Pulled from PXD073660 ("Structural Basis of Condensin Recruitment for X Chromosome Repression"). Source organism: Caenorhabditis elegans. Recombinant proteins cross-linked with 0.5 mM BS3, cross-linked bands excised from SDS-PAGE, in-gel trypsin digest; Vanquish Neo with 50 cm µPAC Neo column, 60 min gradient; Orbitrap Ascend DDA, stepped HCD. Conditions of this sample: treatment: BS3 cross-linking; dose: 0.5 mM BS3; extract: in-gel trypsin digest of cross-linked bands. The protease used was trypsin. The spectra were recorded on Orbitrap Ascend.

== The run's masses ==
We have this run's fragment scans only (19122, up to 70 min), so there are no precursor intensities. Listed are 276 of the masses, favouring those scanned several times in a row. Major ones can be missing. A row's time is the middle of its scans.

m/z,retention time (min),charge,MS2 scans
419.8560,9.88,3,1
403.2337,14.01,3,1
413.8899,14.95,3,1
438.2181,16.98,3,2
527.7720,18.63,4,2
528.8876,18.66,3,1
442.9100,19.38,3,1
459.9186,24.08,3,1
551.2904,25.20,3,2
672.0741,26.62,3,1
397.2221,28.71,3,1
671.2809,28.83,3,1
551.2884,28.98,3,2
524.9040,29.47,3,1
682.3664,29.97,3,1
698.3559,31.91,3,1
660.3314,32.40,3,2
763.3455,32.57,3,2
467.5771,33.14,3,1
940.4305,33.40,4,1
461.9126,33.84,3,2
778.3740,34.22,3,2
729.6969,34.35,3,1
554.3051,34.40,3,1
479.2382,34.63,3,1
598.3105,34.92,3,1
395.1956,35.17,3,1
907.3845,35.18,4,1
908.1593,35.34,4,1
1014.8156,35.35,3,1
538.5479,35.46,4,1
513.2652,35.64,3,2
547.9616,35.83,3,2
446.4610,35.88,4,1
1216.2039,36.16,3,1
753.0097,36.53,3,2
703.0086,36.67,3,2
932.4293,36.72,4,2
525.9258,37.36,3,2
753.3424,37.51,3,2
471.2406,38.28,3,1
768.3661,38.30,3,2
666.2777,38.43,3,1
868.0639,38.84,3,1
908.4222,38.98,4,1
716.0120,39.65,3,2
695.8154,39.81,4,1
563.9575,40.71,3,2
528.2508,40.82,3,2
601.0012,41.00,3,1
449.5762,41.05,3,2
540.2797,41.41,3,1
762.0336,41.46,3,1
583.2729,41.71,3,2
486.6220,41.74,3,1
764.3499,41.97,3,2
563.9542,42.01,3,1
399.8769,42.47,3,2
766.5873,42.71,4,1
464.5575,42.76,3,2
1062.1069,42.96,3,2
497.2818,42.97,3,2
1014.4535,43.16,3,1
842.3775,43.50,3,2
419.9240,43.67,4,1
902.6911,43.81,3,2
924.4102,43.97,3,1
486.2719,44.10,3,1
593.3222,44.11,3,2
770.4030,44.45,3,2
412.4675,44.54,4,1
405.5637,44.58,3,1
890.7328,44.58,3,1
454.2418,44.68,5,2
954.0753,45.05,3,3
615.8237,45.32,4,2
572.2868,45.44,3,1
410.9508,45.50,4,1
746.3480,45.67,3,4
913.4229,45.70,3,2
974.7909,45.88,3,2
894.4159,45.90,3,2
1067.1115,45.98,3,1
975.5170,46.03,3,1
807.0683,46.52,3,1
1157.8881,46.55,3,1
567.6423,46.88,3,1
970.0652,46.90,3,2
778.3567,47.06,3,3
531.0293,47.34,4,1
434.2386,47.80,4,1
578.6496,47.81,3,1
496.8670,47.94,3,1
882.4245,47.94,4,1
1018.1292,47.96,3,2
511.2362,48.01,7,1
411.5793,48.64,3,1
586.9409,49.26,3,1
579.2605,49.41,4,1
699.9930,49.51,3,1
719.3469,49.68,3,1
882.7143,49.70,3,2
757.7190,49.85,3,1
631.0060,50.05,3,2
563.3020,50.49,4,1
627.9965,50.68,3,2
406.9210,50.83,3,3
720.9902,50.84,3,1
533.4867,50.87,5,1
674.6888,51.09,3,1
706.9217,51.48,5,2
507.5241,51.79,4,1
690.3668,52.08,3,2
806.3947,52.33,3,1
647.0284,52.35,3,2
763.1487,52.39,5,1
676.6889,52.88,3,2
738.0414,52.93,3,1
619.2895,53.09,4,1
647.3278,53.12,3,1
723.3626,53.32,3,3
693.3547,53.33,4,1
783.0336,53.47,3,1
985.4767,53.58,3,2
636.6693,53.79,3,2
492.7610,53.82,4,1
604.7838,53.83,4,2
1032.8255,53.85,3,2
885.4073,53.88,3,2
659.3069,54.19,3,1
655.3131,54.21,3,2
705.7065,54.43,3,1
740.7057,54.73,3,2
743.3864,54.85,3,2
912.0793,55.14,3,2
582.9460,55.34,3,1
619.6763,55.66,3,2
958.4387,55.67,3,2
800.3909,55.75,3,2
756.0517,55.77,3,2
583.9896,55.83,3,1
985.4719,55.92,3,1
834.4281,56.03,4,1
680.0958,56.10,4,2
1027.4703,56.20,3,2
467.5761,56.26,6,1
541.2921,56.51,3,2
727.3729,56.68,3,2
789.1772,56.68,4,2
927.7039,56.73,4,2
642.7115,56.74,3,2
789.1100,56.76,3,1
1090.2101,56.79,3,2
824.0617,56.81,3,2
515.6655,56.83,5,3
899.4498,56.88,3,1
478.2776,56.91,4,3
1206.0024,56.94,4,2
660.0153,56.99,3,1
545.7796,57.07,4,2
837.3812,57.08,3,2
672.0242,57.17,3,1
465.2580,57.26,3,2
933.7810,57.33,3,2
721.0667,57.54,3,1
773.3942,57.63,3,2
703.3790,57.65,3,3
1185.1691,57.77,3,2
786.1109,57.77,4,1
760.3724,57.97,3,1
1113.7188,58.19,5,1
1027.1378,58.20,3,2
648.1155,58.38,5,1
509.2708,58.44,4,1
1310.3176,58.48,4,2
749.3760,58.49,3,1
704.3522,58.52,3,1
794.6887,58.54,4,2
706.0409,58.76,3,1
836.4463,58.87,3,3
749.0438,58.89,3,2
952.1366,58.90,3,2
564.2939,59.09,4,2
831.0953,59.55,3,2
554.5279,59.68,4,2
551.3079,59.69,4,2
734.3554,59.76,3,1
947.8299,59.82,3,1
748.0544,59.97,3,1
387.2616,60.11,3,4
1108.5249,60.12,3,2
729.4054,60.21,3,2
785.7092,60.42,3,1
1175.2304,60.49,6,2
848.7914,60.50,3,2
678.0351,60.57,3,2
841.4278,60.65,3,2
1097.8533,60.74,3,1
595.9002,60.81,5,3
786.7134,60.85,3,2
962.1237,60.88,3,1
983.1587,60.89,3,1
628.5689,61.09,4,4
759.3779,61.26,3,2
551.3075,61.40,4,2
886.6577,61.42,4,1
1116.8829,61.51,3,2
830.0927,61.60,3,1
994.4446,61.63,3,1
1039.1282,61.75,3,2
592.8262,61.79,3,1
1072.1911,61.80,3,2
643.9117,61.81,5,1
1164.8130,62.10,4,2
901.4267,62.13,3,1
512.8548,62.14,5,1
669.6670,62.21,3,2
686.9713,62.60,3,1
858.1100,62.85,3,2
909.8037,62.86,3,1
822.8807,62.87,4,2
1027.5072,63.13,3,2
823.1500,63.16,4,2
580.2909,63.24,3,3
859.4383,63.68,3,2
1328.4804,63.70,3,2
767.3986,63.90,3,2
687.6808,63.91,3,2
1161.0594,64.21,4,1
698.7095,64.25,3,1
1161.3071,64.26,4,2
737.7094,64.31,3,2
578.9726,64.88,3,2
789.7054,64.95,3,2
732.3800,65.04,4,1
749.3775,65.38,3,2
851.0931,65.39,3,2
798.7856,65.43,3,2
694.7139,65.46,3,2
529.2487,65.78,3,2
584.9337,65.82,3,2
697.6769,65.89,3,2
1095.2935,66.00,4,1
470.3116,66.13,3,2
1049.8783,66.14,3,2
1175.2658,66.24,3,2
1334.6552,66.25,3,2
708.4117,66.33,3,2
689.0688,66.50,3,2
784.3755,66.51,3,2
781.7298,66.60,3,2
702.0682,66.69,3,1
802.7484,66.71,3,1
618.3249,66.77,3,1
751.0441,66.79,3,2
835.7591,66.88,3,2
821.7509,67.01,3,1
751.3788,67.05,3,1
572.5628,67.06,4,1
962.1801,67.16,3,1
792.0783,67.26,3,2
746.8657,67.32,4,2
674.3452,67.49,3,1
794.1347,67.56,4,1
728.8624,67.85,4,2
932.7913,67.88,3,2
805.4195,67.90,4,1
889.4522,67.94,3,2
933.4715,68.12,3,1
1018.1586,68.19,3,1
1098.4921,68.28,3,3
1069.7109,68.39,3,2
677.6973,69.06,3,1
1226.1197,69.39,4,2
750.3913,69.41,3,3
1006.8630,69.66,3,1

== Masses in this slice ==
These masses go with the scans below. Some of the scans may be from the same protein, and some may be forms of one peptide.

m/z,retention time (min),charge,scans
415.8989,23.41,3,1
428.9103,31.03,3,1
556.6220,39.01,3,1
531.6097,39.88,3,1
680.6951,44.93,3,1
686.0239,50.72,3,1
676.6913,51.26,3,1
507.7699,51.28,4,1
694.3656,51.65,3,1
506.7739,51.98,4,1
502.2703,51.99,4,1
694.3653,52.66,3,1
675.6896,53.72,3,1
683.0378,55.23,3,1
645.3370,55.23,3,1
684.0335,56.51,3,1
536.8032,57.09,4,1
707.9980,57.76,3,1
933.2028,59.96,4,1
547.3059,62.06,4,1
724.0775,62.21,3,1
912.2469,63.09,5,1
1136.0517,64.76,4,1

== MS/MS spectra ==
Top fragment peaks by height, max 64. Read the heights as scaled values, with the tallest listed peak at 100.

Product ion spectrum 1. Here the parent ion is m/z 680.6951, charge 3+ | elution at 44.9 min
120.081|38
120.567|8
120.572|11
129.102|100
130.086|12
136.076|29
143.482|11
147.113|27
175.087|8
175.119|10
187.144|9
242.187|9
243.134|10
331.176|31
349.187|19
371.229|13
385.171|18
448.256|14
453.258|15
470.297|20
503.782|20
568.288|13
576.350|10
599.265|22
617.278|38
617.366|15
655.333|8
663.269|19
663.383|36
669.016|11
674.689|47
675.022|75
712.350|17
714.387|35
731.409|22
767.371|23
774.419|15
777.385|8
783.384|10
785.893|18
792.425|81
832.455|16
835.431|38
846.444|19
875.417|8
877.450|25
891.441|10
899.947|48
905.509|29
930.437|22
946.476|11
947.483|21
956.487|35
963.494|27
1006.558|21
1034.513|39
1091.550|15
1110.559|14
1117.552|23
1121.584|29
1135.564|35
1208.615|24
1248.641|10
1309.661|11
ID: KLEVFNTSDTLESKVW[Oxidation]K - highly likely
From: Condensin complex subunit dpy-26 (dpy-26, G5EGE9)
Peak assignments: 147.113 [y1] | 349.187 [y2] | 448.256 [y3] | 576.350 [y4] | 663.383 [y5] | 792.425 [y6] | 905.509 [y7] | 453.258 [y7 2+] | 1006.558 [y8] | 503.782 [y8 2+] | 1121.584 [y9] | 1208.615 [y10] | 1309.661 [y11] | 655.333 [y11 2+] | 712.350 [y12 2+] | 785.893 [y13 2+] | 835.431 [y14 2+] | 899.947 [y15 2+] | 956.487 [y16 2+] | 242.187 [b2] | 371.229 [b3] | 470.297 [b4] | 617.366 [b5] | 731.409 [b6] | 832.455 [b7] | 1034.513 [b9] | 1135.564 [b10] | 568.288 [b10 2+] | 1248.641 [b11] | 846.444 [b15 2+] | 947.483 [b16 2+] | 129.102 [y1-H2O] | 130.086 [y1-NH3] | 331.176 [y2-H2O] | 774.419 [y6-H2O] | 777.385 [y13-NH3 2+] | 891.441 [y15-NH3 2+] | 714.387 [b6-NH3] | 1117.552 [b10-H2O] | 674.689 [parent-H2O 3+] | 675.022 [parent-NH3 3+] | 243.134 [int(LE)] | 120.081 [F immonium]

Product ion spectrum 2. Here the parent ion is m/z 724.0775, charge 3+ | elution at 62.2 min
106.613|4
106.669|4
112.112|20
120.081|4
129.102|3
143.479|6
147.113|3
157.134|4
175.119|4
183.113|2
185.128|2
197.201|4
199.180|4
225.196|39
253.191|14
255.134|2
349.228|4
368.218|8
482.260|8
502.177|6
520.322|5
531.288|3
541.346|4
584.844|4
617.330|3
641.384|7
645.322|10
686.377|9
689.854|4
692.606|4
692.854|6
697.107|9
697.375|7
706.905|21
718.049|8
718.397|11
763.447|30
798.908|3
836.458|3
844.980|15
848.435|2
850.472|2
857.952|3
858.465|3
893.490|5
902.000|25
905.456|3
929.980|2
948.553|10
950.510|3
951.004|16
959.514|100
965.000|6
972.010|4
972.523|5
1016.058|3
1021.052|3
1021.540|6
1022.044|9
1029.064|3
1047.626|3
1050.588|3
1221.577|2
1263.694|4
ID: [Delta:H(2)C(2)]-ILDNYLMLEVKDRPVIGR - more likely than not
From: Condensin complex subunit dpy-26 (dpy-26, G5EGE9), if the peptide is right
Peak assignments: 175.119 [y1] | 541.346 [y5] | 349.228 [y6 2+] | 520.322 [y9 2+] | 584.844 [y10 2+] | 641.384 [y11 2+] | 706.905 [y12 2+] | 763.447 [y13 2+] | 844.980 [y14 2+] | 902.000 [y15 2+] | 959.514 [y16 2+] | 1016.058 [y17 2+] | 253.191 [b2] | 368.218 [b3] | 482.260 [b4] | 645.322 [b5] | 836.458 [y14-NH3 2+] | 893.490 [y15-NH3 2+] | 950.510 [y16-H2O 2+] | 951.004 [y16-NH3 2+] | 112.112 [a1] | 225.196 [a2] | 617.330 [a5] | 718.397 [parent-NH3 3+]

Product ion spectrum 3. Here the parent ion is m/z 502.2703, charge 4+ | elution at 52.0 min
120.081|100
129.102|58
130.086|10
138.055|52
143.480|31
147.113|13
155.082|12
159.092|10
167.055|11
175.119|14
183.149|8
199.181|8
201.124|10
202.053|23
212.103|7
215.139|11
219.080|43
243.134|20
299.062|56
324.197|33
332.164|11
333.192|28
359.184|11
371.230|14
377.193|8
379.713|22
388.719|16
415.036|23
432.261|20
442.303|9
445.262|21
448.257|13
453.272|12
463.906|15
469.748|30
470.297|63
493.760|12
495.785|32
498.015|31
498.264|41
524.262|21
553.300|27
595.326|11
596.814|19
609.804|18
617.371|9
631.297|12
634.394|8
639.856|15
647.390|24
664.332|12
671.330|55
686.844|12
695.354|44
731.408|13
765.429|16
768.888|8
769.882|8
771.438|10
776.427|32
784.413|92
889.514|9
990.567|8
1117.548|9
Compared with scan 1, this peptide measures about 34.01 Da lighter. The peaks in common include that scan's b3, b4, b5, b6 and y1. Shifted by that mass, divided by the ion's charge: that scan's y12 2+ to 695.354, y13 2+ to 768.888.
ID: KLEVFNT[Dehydrated]SDTLESKVWK - highly likely
From: Condensin complex subunit dpy-26 (dpy-26, G5EGE9)
Peak assignments: 147.113 [y1] | 333.192 [y2] | 432.261 [y3] | 647.390 [y5] | 324.197 [y5 2+] | 776.427 [y6] | 388.719 [y6 2+] | 889.514 [y7] | 445.262 [y7 2+] | 990.567 [y8] | 495.785 [y8 2+] | 553.300 [y9 2+] | 596.814 [y10 2+] | 695.354 [y12 2+] | 463.906 [y12 3+] | 768.888 [y13 2+] | 371.230 [b3] | 470.297 [b4] | 617.371 [b5] | 731.408 [b6] | 1117.548 [b10] | 129.102 [y1-H2O] | 130.086 [y1-NH3] | 379.713 [y6-H2O 2+] | 686.844 [y12-NH3 2+] | 453.272 [b4-NH3] | 442.303 [a4] | 498.015 [parent-NH3 4+] | 215.139 [int(TL)] | 243.134 [int(LE)] | 120.081 [F immonium] | 159.092 [W immonium] | 498.264 [parent-NH3 4+ M+1]

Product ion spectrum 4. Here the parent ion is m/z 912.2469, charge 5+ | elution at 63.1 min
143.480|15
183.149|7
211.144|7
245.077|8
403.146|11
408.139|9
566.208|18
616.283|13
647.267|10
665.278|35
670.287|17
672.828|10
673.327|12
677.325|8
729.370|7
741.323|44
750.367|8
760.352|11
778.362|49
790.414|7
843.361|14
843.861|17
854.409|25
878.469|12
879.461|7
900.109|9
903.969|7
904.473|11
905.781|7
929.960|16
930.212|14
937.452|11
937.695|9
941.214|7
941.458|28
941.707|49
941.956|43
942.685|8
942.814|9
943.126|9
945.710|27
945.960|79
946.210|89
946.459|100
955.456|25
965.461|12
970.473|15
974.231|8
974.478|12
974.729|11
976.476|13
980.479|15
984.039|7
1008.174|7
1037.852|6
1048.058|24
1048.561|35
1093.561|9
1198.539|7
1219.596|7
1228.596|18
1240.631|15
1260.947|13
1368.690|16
ID: ASDEYVLPPLEANDLDEHLIGKLPIEPNEM[Oxidation]DQTLANM[Oxidation]FDK - highly likely
From: Condensin complex subunit dpy-26 (dpy-26, G5EGE9)
Peak assignments: 670.287 [y5] | 741.323 [y6] | 854.409 [y7] | 955.456 [y8] | 1198.539 [y10] | 843.361 [y14 2+] | 403.146 [b4] | 566.208 [b5] | 665.278 [b6] | 778.362 [b7] | 677.325 [y6-CH4SO] | 790.414 [y7-CH4SO] | 937.452 [y8-H2O] | 647.267 [b6-H2O] | 760.352 [b7-H2O] | 750.367 [a7] | 408.139 [int(DEY)] | 843.861 [y14 2+ M+1]

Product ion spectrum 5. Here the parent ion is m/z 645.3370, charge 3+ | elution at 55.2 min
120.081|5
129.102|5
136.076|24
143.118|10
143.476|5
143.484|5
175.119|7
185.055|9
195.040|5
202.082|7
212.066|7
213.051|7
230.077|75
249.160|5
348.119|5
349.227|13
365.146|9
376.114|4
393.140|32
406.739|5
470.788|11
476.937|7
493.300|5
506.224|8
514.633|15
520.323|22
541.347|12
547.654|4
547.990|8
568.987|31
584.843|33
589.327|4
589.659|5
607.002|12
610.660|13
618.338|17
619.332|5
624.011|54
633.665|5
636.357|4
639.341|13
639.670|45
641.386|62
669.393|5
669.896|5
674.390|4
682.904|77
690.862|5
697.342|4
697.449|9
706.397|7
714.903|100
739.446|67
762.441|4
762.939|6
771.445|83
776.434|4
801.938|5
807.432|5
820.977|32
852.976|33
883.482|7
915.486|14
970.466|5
ID: DNYLM[Oxidation]LEVKDRPVIGR - highly likely
From: Condensin complex subunit dpy-26 (dpy-26, G5EGE9)
Peak assignments: 175.119 [y1] | 541.347 [y5] | 697.449 [y6] | 349.227 [y6 2+] | 406.739 [y7 2+] | 470.788 [y8 2+] | 520.323 [y9 2+] | 584.843 [y10 2+] | 641.386 [y11 2+] | 714.903 [y12 2+] | 771.445 [y13 2+] | 514.633 [y13 3+] | 852.976 [y14 2+] | 568.987 [y14 3+] | 607.002 [y15 3+] | 230.077 [b2] | 393.140 [b3] | 506.224 [b4] | 697.342 [b11 2+] | 682.904 [y12-CH4SO 2+] | 706.397 [y12-NH3 2+] | 739.446 [y13-CH4SO 2+] | 762.441 [y13-H2O 2+] | 762.939 [y13-NH3 2+] | 820.977 [y14-CH4SO 2+] | 212.066 [b2-H2O] | 213.051 [b2-NH3] | 376.114 [b3-NH3] | 202.082 [a2] | 365.146 [a3] | 624.011 [parent-CH4SO 3+] | 639.341 [parent-H2O 3+] | 639.670 [parent-NH3 3+] | 136.076 [Y immonium]

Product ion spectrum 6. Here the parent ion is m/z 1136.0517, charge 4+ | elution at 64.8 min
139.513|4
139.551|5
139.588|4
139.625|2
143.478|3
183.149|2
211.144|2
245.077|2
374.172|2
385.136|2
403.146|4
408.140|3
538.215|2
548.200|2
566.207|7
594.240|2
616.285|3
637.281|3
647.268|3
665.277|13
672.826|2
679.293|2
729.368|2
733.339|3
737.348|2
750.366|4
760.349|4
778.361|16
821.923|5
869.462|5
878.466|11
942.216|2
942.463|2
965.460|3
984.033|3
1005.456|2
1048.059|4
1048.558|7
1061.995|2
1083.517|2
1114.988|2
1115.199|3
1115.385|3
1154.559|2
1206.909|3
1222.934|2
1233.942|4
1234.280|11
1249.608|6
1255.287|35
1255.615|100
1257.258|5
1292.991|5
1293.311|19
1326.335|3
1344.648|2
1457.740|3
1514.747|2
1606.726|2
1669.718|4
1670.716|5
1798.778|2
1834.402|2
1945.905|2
Against scan 4, the neutral mass is about 16.02 Da lighter. Shared peaks include scan 4's b4, b5, b6 and b7.
ID: ASDEYVLPPLEANDLDEHLIGKLPIEPNEMDQTLANM[Oxidation]FDK - about even; or ASDEYVLPPLEANDLDEHLIGKLPIEPNEM[Oxidation]DQTLANMFDK - less likely
The fragments leave the site open.
From: Condensin complex subunit dpy-26 (dpy-26, G5EGE9), if the peptide is right
Peak assignments (first sequence): 1083.517 [y9] | 1669.718 [y14] | 1798.778 [y15] | 1222.934 [y32 3+] | 1255.287 [y33 3+] | 1292.991 [y34 3+] | 403.146 [b4] | 566.207 [b5] | 665.277 [b6] | 778.361 [b7] | 1115.199 [b30 3+] | 385.136 [b4-H2O] | 548.200 [b5-H2O] | 647.268 [b6-H2O] | 760.349 [b7-H2O] | 538.215 [a5] | 637.281 [a6] | 750.366 [a7] | 408.140 [int(DEY)] | 1255.615 [y33 3+ M+1] | 1670.716 [y14 M+1]

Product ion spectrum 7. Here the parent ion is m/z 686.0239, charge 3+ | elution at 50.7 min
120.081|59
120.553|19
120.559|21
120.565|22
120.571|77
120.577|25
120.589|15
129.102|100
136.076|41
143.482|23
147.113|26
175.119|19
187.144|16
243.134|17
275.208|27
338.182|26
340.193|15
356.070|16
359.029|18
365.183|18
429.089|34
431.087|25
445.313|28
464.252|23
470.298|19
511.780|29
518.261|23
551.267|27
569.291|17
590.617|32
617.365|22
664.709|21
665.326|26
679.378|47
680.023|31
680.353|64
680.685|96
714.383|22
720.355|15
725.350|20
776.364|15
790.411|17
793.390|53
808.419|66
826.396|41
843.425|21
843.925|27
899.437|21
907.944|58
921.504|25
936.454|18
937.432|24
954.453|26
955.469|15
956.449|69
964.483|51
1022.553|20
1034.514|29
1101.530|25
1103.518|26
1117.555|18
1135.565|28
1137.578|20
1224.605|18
Relative to scan 1, this peptide measures about 15.99 Da heavier. Shared peaks include scan 1's b4, b5, b9, b10 and y1. Moved by the same mass: that scan's y2 to 365.183, y3 to 464.252, y5 to 679.378, y6 to 808.419, y7 to 921.504.
ID: KLEVFNTSDTLESKVW[Dioxidation]K - highly likely
From: Condensin complex subunit dpy-26 (dpy-26, G5EGE9)
Peak assignments: 147.113 [y1] | 365.183 [y2] | 464.252 [y3] | 679.378 [y5] | 340.193 [y5 2+] | 808.419 [y6] | 921.504 [y7] | 1022.553 [y8] | 511.780 [y8 2+] | 1137.578 [y9] | 569.291 [y9 2+] | 1224.605 [y10] | 720.355 [y12 2+] | 843.425 [y14 2+] | 907.944 [y15 2+] | 964.483 [y16 2+] | 470.298 [b4] | 617.365 [b5] | 1034.514 [b9] | 1135.565 [b10] | 129.102 [y1-H2O] | 790.411 [y6-H2O] | 899.437 [y15-NH3 2+] | 714.383 [b6-NH3] | 1117.555 [b10-H2O] | 680.023 [parent-H2O 3+] | 680.353 [parent-NH3 3+] | 243.134 [int(LE)] | 120.081 [F immonium] | 680.685 [parent-NH3 3+ M+1] | 843.925 [y14 2+ M+1]

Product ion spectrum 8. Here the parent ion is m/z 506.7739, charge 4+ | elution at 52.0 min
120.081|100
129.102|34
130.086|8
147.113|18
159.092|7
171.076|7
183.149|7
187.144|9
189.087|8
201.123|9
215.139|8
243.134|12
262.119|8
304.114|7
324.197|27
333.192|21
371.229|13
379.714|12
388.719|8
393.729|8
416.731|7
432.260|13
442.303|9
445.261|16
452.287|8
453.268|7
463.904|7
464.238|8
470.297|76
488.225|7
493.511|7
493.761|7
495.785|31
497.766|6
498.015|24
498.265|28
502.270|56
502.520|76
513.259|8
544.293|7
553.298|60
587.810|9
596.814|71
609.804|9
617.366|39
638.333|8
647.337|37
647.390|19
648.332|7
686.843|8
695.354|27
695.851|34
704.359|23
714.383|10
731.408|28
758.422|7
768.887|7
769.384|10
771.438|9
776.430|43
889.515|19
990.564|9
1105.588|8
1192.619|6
Against scan 1, the neutral mass is about 16.00 Da lighter. Recurring here: scan 1's b3, b4, b5, b6 and y1. Shifted by that mass: scan 1's y2 to 333.192, y3 to 432.260, y5 to 647.390, y6 to 776.430, y7 to 889.515.
ID: KLEVFNTSDTLESKVWK - almost certain
From: Condensin complex subunit dpy-26 (dpy-26, G5EGE9)
Peak assignments: 147.113 [y1] | 333.192 [y2] | 432.260 [y3] | 647.390 [y5] | 324.197 [y5 2+] | 776.430 [y6] | 388.719 [y6 2+] | 889.515 [y7] | 445.261 [y7 2+] | 990.564 [y8] | 495.785 [y8 2+] | 1105.588 [y9] | 553.298 [y9 2+] | 1192.619 [y10] | 596.814 [y10 2+] | 647.337 [y11 2+] | 704.359 [y12 2+] | 371.229 [b3] | 470.297 [b4] | 617.366 [b5] | 731.408 [b6] | 416.731 [b7 2+] | 129.102 [y1-H2O] | 130.086 [y1-NH3] | 758.422 [y6-H2O] | 379.714 [y6-H2O 2+] | 544.293 [y9-H2O 2+] | 587.810 [y10-H2O 2+] | 638.333 [y11-H2O 2+] | 695.354 [y12-H2O 2+] | 695.851 [y12-NH3 2+] | 768.887 [y13-H2O 2+] | 769.384 [y13-NH3 2+] | 452.287 [b4-H2O] | 453.268 [b4-NH3] | 714.383 [b6-NH3] | 442.303 [a4] | 502.270 [parent-H2O 4+] | 502.520 [parent-NH3 4+] | 171.076 [int(TS-H2O)] | 187.144 [int(TL-CO)] | 189.087 [int(TS)] | 215.139 [int(TL)] | 243.134 [int(LE)] | 262.119 [int(FN)] | 304.114 [int(TSD)] | 120.081 [F immonium] | 159.092 [W immonium]

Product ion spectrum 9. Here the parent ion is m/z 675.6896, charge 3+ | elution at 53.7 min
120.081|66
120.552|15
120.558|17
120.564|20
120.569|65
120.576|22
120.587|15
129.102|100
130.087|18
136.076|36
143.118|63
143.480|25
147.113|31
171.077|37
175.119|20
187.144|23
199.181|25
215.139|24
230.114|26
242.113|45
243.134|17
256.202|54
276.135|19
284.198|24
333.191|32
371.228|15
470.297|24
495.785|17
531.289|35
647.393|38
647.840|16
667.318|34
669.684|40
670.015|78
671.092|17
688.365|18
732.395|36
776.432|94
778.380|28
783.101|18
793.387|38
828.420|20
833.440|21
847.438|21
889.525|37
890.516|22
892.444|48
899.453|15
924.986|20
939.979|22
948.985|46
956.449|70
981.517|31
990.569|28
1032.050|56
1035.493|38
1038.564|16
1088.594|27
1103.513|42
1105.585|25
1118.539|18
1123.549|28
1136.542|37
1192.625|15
Compared with scan 8, this peptide measures about 0.98 Da heavier. Shared peaks include scan 8's y2, y5, y6, y7, y8, y8 2+, y9 and y10. Shifted by that mass: that scan's b6 to 732.395.
ID: KLEVFN[Deamidated]TSDTLESKVWK - almost certain
From: Condensin complex subunit dpy-26 (dpy-26, G5EGE9)
Peak assignments: 147.113 [y1] | 333.191 [y2] | 647.393 [y5] | 776.432 [y6] | 889.525 [y7] | 990.569 [y8] | 495.785 [y8 2+] | 1105.585 [y9] | 1192.625 [y10] | 778.380 [y13 2+] | 892.444 [y15 2+] | 948.985 [y16 2+] | 371.228 [b3] | 470.297 [b4] | 732.395 [b6] | 833.440 [b7] | 1035.493 [b9] | 1136.542 [b10] | 939.979 [b16 2+] | 129.102 [y1-H2O] | 130.087 [y1-NH3] | 1118.539 [b10-H2O] | 669.684 [parent-H2O 3+] | 670.015 [parent-NH3 3+] | 187.144 [int(TL-CO)] | 215.139 [int(TL)] | 243.134 [int(LE)] | 120.081 [F immonium]

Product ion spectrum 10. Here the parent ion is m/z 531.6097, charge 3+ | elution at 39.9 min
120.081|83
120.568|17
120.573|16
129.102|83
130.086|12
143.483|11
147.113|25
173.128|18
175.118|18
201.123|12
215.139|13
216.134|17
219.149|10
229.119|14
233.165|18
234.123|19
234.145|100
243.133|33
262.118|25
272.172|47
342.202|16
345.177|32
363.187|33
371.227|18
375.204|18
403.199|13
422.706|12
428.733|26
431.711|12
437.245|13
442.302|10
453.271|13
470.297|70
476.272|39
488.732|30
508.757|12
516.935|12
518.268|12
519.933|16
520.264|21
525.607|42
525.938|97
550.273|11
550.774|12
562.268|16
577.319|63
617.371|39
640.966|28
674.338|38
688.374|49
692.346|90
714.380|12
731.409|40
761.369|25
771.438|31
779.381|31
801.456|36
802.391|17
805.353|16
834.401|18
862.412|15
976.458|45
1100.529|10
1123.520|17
Compared with scan 3, the neutral mass is about 413.24 Da lighter. Recurring here: that scan's b3, b4, b5, b6 and y1. Shifted by that mass, divided by the ion's charge: scan 3's y5 to 234.145 (y2 here), y6 to 363.187 (y3 here), y7 to 476.272 (y4 here), y8 to 577.319 (y5 here), y12 2+ to 488.732 (y9 2+ here).
ID: KLEVFNT[Dehydrated]SDTLESK - more likely than not; or KLEVFNTS[Dehydrated]DTLESK - less likely
The fragments leave the site open.
From: Condensin complex subunit dpy-26 (dpy-26, G5EGE9)
Peak assignments (first sequence): 147.113 [y1] | 234.145 [y2] | 363.187 [y3] | 476.272 [y4] | 577.319 [y5] | 692.346 [y6] | 779.381 [y7] | 862.412 [y8] | 431.711 [y8 2+] | 976.458 [y9] | 488.732 [y9 2+] | 1123.520 [y10] | 562.268 [y10 2+] | 371.227 [b3] | 470.297 [b4] | 617.371 [b5] | 731.409 [b6] | 508.757 [b9 2+] | 129.102 [y1-H2O] | 130.086 [y1-NH3] | 216.134 [y2-H2O] | 345.177 [y3-H2O] | 674.338 [y6-H2O] | 761.369 [y7-H2O] | 422.706 [y8-H2O 2+] | 453.271 [b4-NH3] | 714.380 [b6-NH3] | 1100.529 [b10-NH3] | 550.273 [b10-H2O 2+] | 442.302 [a4] | 525.607 [parent-H2O 3+] | 525.938 [parent-NH3 3+] | 201.123 [int(EV-CO)] | 215.139 [int(TL)] | 229.119 [int(EV)] | 234.123 [int(FN-CO)] | 243.133 [int(LE)] | 262.118 [int(FN)] | 342.202 [int(LEV)] | 120.081 [F immonium] | 550.774 [b10-H2O 2+ M+1]

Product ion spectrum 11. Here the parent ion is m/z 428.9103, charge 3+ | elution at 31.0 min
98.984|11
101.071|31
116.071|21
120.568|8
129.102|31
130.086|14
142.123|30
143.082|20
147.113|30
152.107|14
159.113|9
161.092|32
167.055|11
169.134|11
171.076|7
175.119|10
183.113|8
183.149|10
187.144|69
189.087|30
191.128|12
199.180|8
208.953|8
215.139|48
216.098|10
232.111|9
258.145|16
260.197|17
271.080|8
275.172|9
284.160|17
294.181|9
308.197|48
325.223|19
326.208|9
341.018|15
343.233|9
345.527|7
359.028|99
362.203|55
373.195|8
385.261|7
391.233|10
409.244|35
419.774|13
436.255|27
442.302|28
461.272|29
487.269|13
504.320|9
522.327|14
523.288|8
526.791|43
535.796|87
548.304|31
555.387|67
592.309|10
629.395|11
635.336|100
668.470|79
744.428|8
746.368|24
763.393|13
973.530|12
ID: LTPPLQSSVSQK - almost certain
From: Condensin complex subunit dpy-26 (dpy-26, G5EGE9)
Peak assignments: 147.113 [y1] | 275.172 [y2] | 362.203 [y3] | 461.272 [y4] | 548.304 [y5] | 635.336 [y6] | 763.393 [y7] | 973.530 [y9] | 487.269 [y9 2+] | 535.796 [y10 2+] | 215.139 [b2] | 409.244 [b4] | 522.327 [b5] | 129.102 [y1-H2O] | 130.086 [y1-NH3] | 258.145 [y2-NH3] | 746.368 [y7-NH3] | 373.195 [y7-H2O 2+] | 526.791 [y10-H2O 2+] | 294.181 [b3-H2O] | 391.233 [b4-H2O] | 504.320 [b5-H2O] | 187.144 [a2] | 216.098 [int(QS)] | 308.197 [int(PPL)] | 436.255 [int(PPLQ)] | 523.288 [int(PPLQS)] | 101.071 [Q immonium]

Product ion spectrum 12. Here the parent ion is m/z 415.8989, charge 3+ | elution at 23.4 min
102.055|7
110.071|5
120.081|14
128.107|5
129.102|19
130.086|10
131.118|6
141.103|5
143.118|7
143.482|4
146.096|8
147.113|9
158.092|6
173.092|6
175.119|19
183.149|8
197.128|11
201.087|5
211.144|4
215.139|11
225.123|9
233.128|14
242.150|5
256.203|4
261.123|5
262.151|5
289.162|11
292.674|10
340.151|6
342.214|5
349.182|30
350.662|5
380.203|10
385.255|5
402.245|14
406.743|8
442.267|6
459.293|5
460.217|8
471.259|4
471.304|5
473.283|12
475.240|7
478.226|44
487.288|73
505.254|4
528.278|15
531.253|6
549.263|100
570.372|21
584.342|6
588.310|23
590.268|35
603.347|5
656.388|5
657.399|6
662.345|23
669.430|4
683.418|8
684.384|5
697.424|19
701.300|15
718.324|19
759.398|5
ID: not identified

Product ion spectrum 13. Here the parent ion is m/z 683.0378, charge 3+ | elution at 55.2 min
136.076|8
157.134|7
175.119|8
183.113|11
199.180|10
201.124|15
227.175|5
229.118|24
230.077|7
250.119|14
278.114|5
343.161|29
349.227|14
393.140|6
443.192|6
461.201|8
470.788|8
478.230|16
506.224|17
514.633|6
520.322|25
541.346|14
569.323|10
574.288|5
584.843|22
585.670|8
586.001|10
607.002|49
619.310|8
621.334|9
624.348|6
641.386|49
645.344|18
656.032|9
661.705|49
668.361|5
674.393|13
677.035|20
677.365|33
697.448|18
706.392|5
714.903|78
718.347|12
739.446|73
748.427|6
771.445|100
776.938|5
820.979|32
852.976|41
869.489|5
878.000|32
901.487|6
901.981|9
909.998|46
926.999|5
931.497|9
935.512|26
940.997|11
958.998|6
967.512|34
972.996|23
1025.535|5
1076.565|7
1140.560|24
Compared with scan 5, the neutral mass is about 113.10 Da heavier. The peaks in common include that scan's y8 2+, y9 2+, y10 2+, y11 2+, y12 2+, y13 2+, y14 2+ and y15 3+.
ID: LDNYLM[Oxidation]LEVKDRPVIGR - almost certain
From: Condensin complex subunit dpy-26 (dpy-26, G5EGE9)
Peak assignments: 175.119 [y1] | 541.346 [y5] | 697.448 [y6] | 349.227 [y6 2+] | 470.788 [y8 2+] | 520.322 [y9 2+] | 584.843 [y10 2+] | 641.386 [y11 2+] | 714.903 [y12 2+] | 771.445 [y13 2+] | 852.976 [y14 2+] | 909.998 [y15 2+] | 607.002 [y15 3+] | 967.512 [y16 2+] | 645.344 [y16 3+] | 229.118 [b2] | 343.161 [b3] | 506.224 [b4] | 619.310 [b5] | 706.392 [y12-NH3 2+] | 739.446 [y13-CH4SO 2+] | 820.979 [y14-CH4SO 2+] | 878.000 [y15-CH4SO 2+] | 901.487 [y15-NH3 2+] | 935.512 [y16-CH4SO 2+] | 958.998 [y16-NH3 2+] | 201.124 [a2] | 478.230 [a4] | 661.705 [parent-CH4SO 3+] | 677.035 [parent-H2O 3+] | 677.365 [parent-NH3 3+] | 230.077 [int(DN)] | 250.119 [int(NY-CO)] | 278.114 [int(NY)] | 393.140 [int(DNY)] | 136.076 [Y immonium] | 901.981 [y15-NH3 2+ M+1]

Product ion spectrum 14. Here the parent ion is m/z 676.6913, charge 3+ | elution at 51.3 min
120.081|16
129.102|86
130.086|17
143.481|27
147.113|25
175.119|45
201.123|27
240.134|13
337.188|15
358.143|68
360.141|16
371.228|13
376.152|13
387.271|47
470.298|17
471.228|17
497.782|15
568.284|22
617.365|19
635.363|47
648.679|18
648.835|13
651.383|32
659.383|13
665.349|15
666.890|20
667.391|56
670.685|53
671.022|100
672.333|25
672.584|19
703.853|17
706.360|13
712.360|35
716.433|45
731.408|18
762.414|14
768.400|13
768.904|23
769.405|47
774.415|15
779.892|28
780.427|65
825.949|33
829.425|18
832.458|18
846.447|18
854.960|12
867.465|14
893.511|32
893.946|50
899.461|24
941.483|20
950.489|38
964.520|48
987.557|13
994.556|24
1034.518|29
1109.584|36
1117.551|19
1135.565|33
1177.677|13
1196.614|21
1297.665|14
Compared with scan 8, the neutral mass is about 3.99 Da heavier. Recurring here: that scan's b3, b4, b5, b6 and y1. Moved by the same mass, divided by the ion's charge: that scan's y5 to 651.383, y6 to 780.427, y7 to 893.511, y8 to 994.556, y8 2+ to 497.782.
ID: KLEVFNTSDTLESKVW[Trp->Kynurenin]K - highly likely
From: Condensin complex subunit dpy-26 (dpy-26, G5EGE9)
Peak assignments: 147.113 [y1] | 337.188 [y2] | 651.383 [y5] | 780.427 [y6] | 893.511 [y7] | 994.556 [y8] | 497.782 [y8 2+] | 1109.584 [y9] | 1196.614 [y10] | 1297.665 [y11] | 706.360 [y12 2+] | 779.892 [y13 2+] | 829.425 [y14 2+] | 893.946 [y15 2+] | 950.489 [y16 2+] | 371.228 [b3] | 470.298 [b4] | 617.365 [b5] | 731.408 [b6] | 832.458 [b7] | 1034.518 [b9] | 1135.565 [b10] | 568.284 [b10 2+] | 846.447 [b15 2+] | 941.483 [b16 2+] | 129.102 [y1-H2O] | 130.086 [y1-NH3] | 762.414 [y6-H2O] | 1117.551 [b10-H2O] | 670.685 [parent-H2O 3+] | 671.022 [parent-NH3 3+] | 120.081 [F immonium]

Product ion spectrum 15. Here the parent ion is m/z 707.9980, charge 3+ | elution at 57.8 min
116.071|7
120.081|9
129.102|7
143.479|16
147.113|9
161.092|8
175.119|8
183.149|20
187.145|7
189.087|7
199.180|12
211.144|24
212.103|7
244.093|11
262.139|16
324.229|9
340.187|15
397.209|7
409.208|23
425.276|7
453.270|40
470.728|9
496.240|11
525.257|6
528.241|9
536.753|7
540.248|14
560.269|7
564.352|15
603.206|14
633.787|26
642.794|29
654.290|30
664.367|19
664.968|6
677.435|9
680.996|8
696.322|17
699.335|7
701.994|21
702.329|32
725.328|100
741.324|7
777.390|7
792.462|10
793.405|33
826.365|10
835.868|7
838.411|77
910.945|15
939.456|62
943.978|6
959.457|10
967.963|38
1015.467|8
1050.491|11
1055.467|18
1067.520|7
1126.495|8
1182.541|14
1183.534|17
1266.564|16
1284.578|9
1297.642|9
ID: LPIEPNEM[Oxidation]DQTLANMFDK - highly likely; or PLIEPNEM[Oxidation]DQTLANMFDK - less likely
The peaks leave doubt about the order of one residue pair.
From: Condensin complex subunit dpy-26 (dpy-26, G5EGE9)
Peak assignments (first sequence): 147.113 [y1] | 262.139 [y2] | 409.208 [y3] | 540.248 [y4] | 654.290 [y5] | 725.328 [y6] | 838.411 [y7] | 939.456 [y8] | 1067.520 [y9] | 1182.541 [y10] | 211.144 [b2] | 324.229 [b3] | 453.270 [b4] | 664.367 [b6] | 793.405 [b7] | 1055.467 [b9] | 1183.534 [b10] | 1284.578 [b11] | 129.102 [y1-H2O] | 1050.491 [y9-NH3] | 525.257 [y9-H2O 2+] | 826.365 [y14-H2O 2+] | 1266.564 [b11-H2O] | 183.149 [a2] | 425.276 [a4] | 701.994 [parent-H2O 3+] | 702.329 [parent-NH3 3+] | 212.103 [int(PN)] | 244.093 [int(NE)] | 340.187 [int(PIE)] | 603.206 [int(PNEM[Oxidation]D)] | 120.081 [F immonium]

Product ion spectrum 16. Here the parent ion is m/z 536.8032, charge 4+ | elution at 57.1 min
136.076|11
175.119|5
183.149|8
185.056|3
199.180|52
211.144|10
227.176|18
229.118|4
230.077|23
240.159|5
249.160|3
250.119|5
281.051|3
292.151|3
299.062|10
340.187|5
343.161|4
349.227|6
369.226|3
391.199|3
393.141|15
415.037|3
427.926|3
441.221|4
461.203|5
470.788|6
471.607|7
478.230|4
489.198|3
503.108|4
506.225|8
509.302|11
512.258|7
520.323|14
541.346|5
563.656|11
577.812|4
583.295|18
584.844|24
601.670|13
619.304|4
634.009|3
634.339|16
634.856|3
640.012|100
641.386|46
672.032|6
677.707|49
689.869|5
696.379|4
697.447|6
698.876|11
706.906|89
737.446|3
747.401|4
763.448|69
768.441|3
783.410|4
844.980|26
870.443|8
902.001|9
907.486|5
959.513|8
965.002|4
Relative to scan 13, the neutral mass is about 97.09 Da heavier. The peaks in common include that scan's y1, y5, y6, y6 2+, y8 2+, y9 2+, y10 2+ and y11 2+. Moved by the same mass, divided by the ion's charge: scan 13's y12 2+ to 763.448 (y13 2+ here), y16 3+ to 677.707 (y17 3+ here).
ID: ILDNYLMLEVKDRPVIGR - almost certain
From: Condensin complex subunit dpy-26 (dpy-26, G5EGE9)
Peak assignments: 175.119 [y1] | 541.346 [y5] | 697.447 [y6] | 349.227 [y6 2+] | 470.788 [y8 2+] | 520.323 [y9 2+] | 584.844 [y10 2+] | 641.386 [y11 2+] | 427.926 [y11 3+] | 706.906 [y12 2+] | 471.607 [y12 3+] | 763.448 [y13 2+] | 509.302 [y13 3+] | 844.980 [y14 2+] | 563.656 [y14 3+] | 902.001 [y15 2+] | 601.670 [y15 3+] | 959.513 [y16 2+] | 640.012 [y16 3+] | 677.707 [y17 3+] | 227.176 [b2] | 619.304 [b5] | 199.180 [a2] | 229.118 [int(LD)] | 230.077 [int(DN)] | 343.161 [int(LDN)] | 391.199 [int(NYL)] | 393.141 [int(DNY)] | 506.225 [int(LDNY)] | 136.076 [Y immonium]

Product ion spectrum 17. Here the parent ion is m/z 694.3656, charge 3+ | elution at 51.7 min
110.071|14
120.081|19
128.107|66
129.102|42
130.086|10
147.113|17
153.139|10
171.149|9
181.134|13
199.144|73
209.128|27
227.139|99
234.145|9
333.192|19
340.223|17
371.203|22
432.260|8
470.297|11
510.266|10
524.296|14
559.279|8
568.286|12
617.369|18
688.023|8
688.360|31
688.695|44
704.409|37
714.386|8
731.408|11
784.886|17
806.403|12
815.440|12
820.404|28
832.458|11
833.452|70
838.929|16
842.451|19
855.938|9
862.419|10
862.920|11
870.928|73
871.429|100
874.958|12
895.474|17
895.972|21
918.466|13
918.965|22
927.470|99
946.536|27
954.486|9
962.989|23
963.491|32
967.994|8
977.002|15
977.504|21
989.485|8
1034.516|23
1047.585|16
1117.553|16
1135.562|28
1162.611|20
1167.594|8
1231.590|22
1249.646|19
Relative to scan 8, this peptide measures about 57.01 Da heavier. Shared peaks include scan 8's b4, b5, b6, y1, y2 and y3. Moved by the same mass, divided by the ion's charge: that scan's y5 to 704.409, y6 to 833.452, y7 to 946.536, y8 to 1047.585, y8 2+ to 524.296.
ID: KLEVFNTSDTLESK[Carbamidomethyl]VWK - more likely than not
From: Condensin complex subunit dpy-26 (dpy-26, G5EGE9), if the peptide is right
Peak assignments: 147.113 [y1] | 333.192 [y2] | 432.260 [y3] | 704.409 [y5] | 833.452 [y6] | 946.536 [y7] | 1047.585 [y8] | 524.296 [y8 2+] | 1162.611 [y9] | 1249.646 [y10] | 806.403 [y13 2+] | 855.938 [y14 2+] | 977.002 [y16 2+] | 470.297 [b4] | 617.369 [b5] | 731.408 [b6] | 832.458 [b7] | 1034.516 [b9] | 1135.562 [b10] | 568.286 [b10 2+] | 874.958 [b15 2+] | 967.994 [b16 2+] | 129.102 [y1-H2O] | 130.086 [y1-NH3] | 227.139 [b4-NH3 2+] | 714.386 [b6-NH3] | 1117.553 [b10-H2O] | 559.279 [b10-H2O 2+] | 688.360 [parent-H2O 3+] | 688.695 [parent-NH3 3+] | 120.081 [F immonium] | 977.504 [y16 2+ M+1]

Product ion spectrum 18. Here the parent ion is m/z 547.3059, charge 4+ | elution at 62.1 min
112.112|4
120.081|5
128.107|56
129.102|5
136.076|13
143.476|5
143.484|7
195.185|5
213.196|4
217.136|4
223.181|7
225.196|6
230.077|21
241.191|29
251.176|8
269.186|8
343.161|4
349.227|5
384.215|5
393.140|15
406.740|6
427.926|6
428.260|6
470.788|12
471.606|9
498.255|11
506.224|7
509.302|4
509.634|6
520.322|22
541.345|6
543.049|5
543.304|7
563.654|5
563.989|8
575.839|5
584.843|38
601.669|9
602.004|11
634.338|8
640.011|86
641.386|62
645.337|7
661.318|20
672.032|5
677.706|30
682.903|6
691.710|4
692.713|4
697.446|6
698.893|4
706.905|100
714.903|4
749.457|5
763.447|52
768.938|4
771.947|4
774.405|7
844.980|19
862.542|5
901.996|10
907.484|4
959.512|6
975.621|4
Relative to scan 16, this peptide measures about 42.01 Da heavier. Shared peaks include that scan's y13 3+, y14 2+, y14 3+, y15 2+, y15 3+, y16 2+, y16 3+ and y17 3+. Shifted by that mass: scan 16's b2 to 269.186, b5 to 661.318.
ID: [Acetyl]-ILDNYLMLEVKDRPVIGR - about even
From: Condensin complex subunit dpy-26 (dpy-26, G5EGE9), if the peptide is right
Peak assignments: 541.345 [y5] | 697.446 [y6] | 349.227 [y6 2+] | 406.740 [y7 2+] | 470.788 [y8 2+] | 520.322 [y9 2+] | 584.843 [y10 2+] | 641.386 [y11 2+] | 427.926 [y11 3+] | 706.905 [y12 2+] | 471.606 [y12 3+] | 763.447 [y13 2+] | 509.302 [y13 3+] | 844.980 [y14 2+] | 563.654 [y14 3+] | 901.996 [y15 2+] | 601.669 [y15 3+] | 959.512 [y16 2+] | 640.011 [y16 3+] | 677.706 [y17 3+] | 269.186 [b2] | 384.215 [b3] | 498.255 [b4] | 661.318 [b5] | 774.405 [b6] | 575.839 [y10-H2O 2+] | 251.176 [b2-H2O] | 128.107 [a1] | 241.191 [a2] | 543.049 [parent-NH3 4+] | 230.077 [int(DN)] | 343.161 [int(LDN)] | 393.140 [int(DNY)] | 506.224 [int(LDNY)] | 136.076 [Y immonium] | 428.260 [y11 3+ M+1] | 509.634 [y13 3+ M+1] | 543.304 [parent-NH3 4+ M+1] | 563.989 [y14 3+ M+1] | 602.004 [y15 3+ M+1]

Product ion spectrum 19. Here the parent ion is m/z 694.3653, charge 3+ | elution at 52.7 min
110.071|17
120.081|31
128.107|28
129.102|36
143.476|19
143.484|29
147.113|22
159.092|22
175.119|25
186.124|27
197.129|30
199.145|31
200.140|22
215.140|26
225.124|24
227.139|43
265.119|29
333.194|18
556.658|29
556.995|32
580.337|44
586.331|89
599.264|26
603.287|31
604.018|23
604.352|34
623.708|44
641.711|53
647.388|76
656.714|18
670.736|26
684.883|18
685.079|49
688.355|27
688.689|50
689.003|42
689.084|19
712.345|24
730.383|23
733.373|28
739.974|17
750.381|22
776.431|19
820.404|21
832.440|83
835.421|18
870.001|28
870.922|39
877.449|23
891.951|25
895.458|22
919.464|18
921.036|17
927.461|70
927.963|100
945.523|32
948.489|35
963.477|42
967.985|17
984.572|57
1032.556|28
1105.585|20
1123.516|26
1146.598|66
ID: K[Carbamidomethyl]LEVFNTSDTLESKVWK - less likely
From: Condensin complex subunit dpy-26 (dpy-26, G5EGE9), if the peptide is right
Peak assignments: 147.113 [y1] | 333.194 [y2] | 647.388 [y5] | 776.431 [y6] | 1105.585 [y9] | 891.951 [y15 2+] | 948.489 [y16 2+] | 129.102 [y1-H2O] | 688.689 [parent-NH3 3+] | 120.081 [F immonium] | 159.092 [W immonium]

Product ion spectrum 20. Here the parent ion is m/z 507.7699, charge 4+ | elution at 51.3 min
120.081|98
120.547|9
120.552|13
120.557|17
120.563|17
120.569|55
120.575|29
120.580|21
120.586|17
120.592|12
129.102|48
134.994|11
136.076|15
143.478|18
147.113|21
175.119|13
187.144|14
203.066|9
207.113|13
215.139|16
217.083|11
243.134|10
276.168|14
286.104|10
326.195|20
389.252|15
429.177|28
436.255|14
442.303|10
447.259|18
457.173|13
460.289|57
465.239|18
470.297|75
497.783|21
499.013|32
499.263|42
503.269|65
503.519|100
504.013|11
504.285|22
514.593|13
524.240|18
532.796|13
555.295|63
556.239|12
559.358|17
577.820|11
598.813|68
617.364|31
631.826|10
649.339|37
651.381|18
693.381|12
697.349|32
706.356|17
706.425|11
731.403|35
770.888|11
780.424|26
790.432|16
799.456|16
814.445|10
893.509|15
Same neutral mass as scan 14, at another charge and at about the same time. Shared peaks include scan 14's b5, b6, y1, y5, y6, y7, y8 2+ and y12 2+.
ID: KLEVFNTSDTLESKVW[Trp->Kynurenin]K - highly likely
From: Condensin complex subunit dpy-26 (dpy-26, G5EGE9)
Peak assignments: 147.113 [y1] | 436.255 [y3] | 651.381 [y5] | 326.195 [y5 2+] | 780.424 [y6] | 893.509 [y7] | 447.259 [y7 2+] | 497.783 [y8 2+] | 555.295 [y9 2+] | 598.813 [y10 2+] | 649.339 [y11 2+] | 706.356 [y12 2+] | 470.297 [b4] | 617.364 [b5] | 731.403 [b6] | 129.102 [y1-H2O] | 697.349 [y12-H2O 2+] | 770.888 [y13-H2O 2+] | 814.445 [b7-H2O] | 442.303 [a4] | 503.269 [parent-H2O 4+] | 503.519 [parent-NH3 4+] | 187.144 [int(TL-CO)] | 203.066 [int(SD)] | 215.139 [int(TL)] | 217.083 [int(DT)] | 243.134 [int(LE)] | 120.081 [F immonium]

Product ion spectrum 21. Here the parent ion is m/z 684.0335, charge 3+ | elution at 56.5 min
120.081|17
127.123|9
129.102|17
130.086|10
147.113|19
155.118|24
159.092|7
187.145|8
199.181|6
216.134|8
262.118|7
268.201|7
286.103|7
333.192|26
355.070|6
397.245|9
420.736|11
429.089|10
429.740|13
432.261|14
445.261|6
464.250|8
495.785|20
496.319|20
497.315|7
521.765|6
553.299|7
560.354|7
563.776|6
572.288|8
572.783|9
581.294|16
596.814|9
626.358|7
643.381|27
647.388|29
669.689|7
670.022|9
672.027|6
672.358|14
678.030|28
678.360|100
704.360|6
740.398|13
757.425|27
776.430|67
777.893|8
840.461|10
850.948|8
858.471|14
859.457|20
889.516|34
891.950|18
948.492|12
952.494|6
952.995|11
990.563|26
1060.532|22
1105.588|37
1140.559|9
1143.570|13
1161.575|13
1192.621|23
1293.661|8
Against scan 8, the neutral mass is about 26.01 Da heavier. The peaks in common include scan 8's y7 2+, y8, y8 2+, y9, y9 2+, y10, y10 2+ and y12 2+. Moved by the same mass, divided by the ion's charge: that scan's b3 to 397.245, b5 to 643.381, b6 to 757.425, b7 2+ to 429.740.
ID: [Delta:H(2)C(2)]-KLEVFNTSDTLESKVWK - highly likely
From: Condensin complex subunit dpy-26 (dpy-26, G5EGE9)
Peak assignments: 147.113 [y1] | 333.192 [y2] | 432.261 [y3] | 560.354 [y4] | 647.388 [y5] | 776.430 [y6] | 889.516 [y7] | 445.261 [y7 2+] | 990.563 [y8] | 495.785 [y8 2+] | 1105.588 [y9] | 553.299 [y9 2+] | 1192.621 [y10] | 596.814 [y10 2+] | 1293.661 [y11] | 704.360 [y12 2+] | 777.893 [y13 2+] | 891.950 [y15 2+] | 948.492 [y16 2+] | 155.118 [b1] | 268.201 [b2] | 397.245 [b3] | 643.381 [b5] | 757.425 [b6] | 858.471 [b7] | 429.740 [b7 2+] | 1060.532 [b9] | 1161.575 [b10] | 581.294 [b10 2+] | 859.457 [b15 2+] | 952.494 [b16 2+] | 129.102 [y1-H2O] | 130.086 [y1-NH3] | 626.358 [b5-NH3] | 740.398 [b6-NH3] | 840.461 [b7-H2O] | 420.736 [b7-H2O 2+] | 464.250 [b8-H2O 2+] | 521.765 [b9-H2O 2+] | 1143.570 [b10-H2O] | 572.288 [b10-H2O 2+] | 572.783 [b10-NH3 2+] | 850.948 [b15-NH3 2+] | 127.123 [a1] | 678.030 [parent-H2O 3+] | 678.360 [parent-NH3 3+] | 216.134 [int(SK)] | 262.118 [int(FN)] | 120.081 [F immonium] | 159.092 [W immonium] | 952.995 [b16 2+ M+1]

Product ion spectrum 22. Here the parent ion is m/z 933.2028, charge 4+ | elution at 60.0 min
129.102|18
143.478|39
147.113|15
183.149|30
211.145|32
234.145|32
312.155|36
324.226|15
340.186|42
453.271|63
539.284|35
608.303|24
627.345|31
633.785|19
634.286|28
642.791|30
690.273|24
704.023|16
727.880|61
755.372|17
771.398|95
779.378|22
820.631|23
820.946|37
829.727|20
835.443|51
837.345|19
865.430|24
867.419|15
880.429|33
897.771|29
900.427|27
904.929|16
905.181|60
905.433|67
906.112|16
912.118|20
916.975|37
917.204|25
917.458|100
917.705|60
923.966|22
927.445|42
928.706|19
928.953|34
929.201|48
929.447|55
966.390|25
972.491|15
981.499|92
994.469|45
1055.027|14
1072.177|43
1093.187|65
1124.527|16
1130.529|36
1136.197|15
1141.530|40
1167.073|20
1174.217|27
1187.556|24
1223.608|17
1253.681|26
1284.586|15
Compared with scan 15, this peptide measures about 1607.81 Da heavier. Shared peaks include scan 15's b2, b3, b4, b11 and y1.
ID: LPIEPNEM[Oxidation]DQTLANM[Oxidation]FDKKLEVFNTSDTLESK - highly likely
From: Condensin complex subunit dpy-26 (dpy-26, G5EGE9)
Peak assignments: 147.113 [y1] | 234.145 [y2] | 779.378 [y7] | 880.429 [y8] | 994.469 [y9] | 1141.530 [y10] | 1167.073 [y20 2+] | 1223.608 [y21 2+] | 1093.187 [y28 3+] | 1136.197 [y29 3+] | 904.929 [y31 4+] | 211.145 [b2] | 324.226 [b3] | 453.271 [b4] | 1284.586 [b11] | 1124.527 [b19 2+] | 129.102 [y1-H2O] | 183.149 [a2] | 917.204 [parent-CH4SO 4+] | 928.706 [parent-H2O 4+] | 928.953 [parent-NH3 4+] | 340.186 [int(PIE)] | 905.181 [y31 4+ M+1] | 905.433 [y31 4+ M+2] | 917.458 [parent-CH4SO 4+ M+1] | 917.705 [parent-CH4SO 4+ M+2] | 929.201 [parent-NH3 4+ M+1] | 929.447 [parent-NH3 4+ M+2]

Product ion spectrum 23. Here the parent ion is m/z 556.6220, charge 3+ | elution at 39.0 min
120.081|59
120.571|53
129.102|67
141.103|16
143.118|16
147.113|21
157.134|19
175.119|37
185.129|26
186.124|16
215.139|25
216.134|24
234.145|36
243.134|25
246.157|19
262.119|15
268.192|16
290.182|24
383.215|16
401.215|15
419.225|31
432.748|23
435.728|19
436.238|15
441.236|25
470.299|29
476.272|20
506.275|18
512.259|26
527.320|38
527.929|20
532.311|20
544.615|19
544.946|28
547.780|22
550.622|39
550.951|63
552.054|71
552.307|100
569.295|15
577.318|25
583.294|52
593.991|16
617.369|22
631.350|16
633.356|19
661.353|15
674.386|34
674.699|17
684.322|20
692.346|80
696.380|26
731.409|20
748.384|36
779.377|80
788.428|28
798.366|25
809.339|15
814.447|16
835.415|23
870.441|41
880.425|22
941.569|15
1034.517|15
Against scan 22, the neutral mass is about 2061.94 Da lighter. The peaks in common include that scan's y1, y2, y7 and y8.
ID: K[Carbamidomethyl]LEVFNTSDTLESK - about even; or [Carbamidomethyl]-KLEVFNTSDTLESK - less likely; or KLE[Carbamidomethyl]VFNTSDTLESK - less likely
The fragments leave the site open.
From: Condensin complex subunit dpy-26 (dpy-26, G5EGE9)
Peak assignments (first sequence): 147.113 [y1] | 234.145 [y2] | 476.272 [y4] | 577.318 [y5] | 692.346 [y6] | 779.377 [y7] | 880.425 [y8] | 527.320 [b4] | 674.386 [b5] | 788.428 [b6] | 129.102 [y1-H2O] | 216.134 [y2-H2O] | 141.103 [b2-H2O 2+] | 436.238 [b7-H2O 2+] | 550.622 [parent-H2O 3+] | 120.081 [F immonium] | 550.951 [parent-H2O 3+ M+1]

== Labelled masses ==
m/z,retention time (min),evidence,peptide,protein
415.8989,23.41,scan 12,unknown,-
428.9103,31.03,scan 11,LTPPLQSSVSQK,dpy-26
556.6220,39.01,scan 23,K[Carbamidomethyl]LEVFNTSDTLESK (site uncertain),dpy-26
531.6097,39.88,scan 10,KLEVFNT[Dehydrated]SDTLESK (site uncertain),dpy-26
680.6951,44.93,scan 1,KLEVFNTSDTLESKVW[Oxidation]K,dpy-26
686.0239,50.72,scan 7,KLEVFNTSDTLESKVW[Dioxidation]K,dpy-26
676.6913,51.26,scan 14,KLEVFNTSDTLESKVW[Trp->Kynurenin]K,dpy-26
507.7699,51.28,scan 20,KLEVFNTSDTLESKVW[Trp->Kynurenin]K,dpy-26
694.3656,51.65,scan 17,KLEVFNTSDTLESK[Carbamidomethyl]VWK (uncertain),"dpy-26, if the peptide is right"
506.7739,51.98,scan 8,KLEVFNTSDTLESKVWK,dpy-26
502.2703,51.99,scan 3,KLEVFNT[Dehydrated]SDTLESKVWK,dpy-26
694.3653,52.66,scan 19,K[Carbamidomethyl]LEVFNTSDTLESKVWK (only a guess),"dpy-26, if the peptide is right"
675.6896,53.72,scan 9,KLEVFN[Deamidated]TSDTLESKVWK,dpy-26
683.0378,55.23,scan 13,LDNYLM[Oxidation]LEVKDRPVIGR,dpy-26
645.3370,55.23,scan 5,DNYLM[Oxidation]LEVKDRPVIGR,dpy-26
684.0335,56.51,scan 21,[Delta:H(2)C(2)]-KLEVFNTSDTLESKVWK,dpy-26
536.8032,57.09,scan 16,ILDNYLMLEVKDRPVIGR,dpy-26
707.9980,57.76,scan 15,LPIEPNEM[Oxidation]DQTLANMFDK,dpy-26
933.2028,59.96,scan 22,LPIEPNEM[Oxidation]DQTLANM[Oxidation]FDKKLEVFNTSDTLESK,dpy-26
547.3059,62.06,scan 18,[Acetyl]-ILDNYLMLEVKDRPVIGR (uncertain),"dpy-26, if the peptide is right"
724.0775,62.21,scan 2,[Delta:H(2)C(2)]-ILDNYLMLEVKDRPVIGR (uncertain),"dpy-26, if the peptide is right"
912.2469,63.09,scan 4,ASDEYVLPPLEANDLDEHLIGKLPIEPNEM[Oxidation]DQTLANM[Oxidation]FDK,dpy-26
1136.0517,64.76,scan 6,ASDEYVLPPLEANDLDEHLIGKLPIEPNEMDQTLANM[Oxidation]FDK (uncertain),"dpy-26, if the peptide is right"

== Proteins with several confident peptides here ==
- Scans 1, 3, 4, 5, 7, 8, 9, 10, 11, 13, 14, 15, 16, 20, 21, 22 and 23: 9 peptides of Condensin complex subunit dpy-26 (dpy-26, G5EGE9). These scans cover residues 341-358 and 432-500 of its 1263 residues. Scans 2, 6, 17, 18 and 19 may belong here too.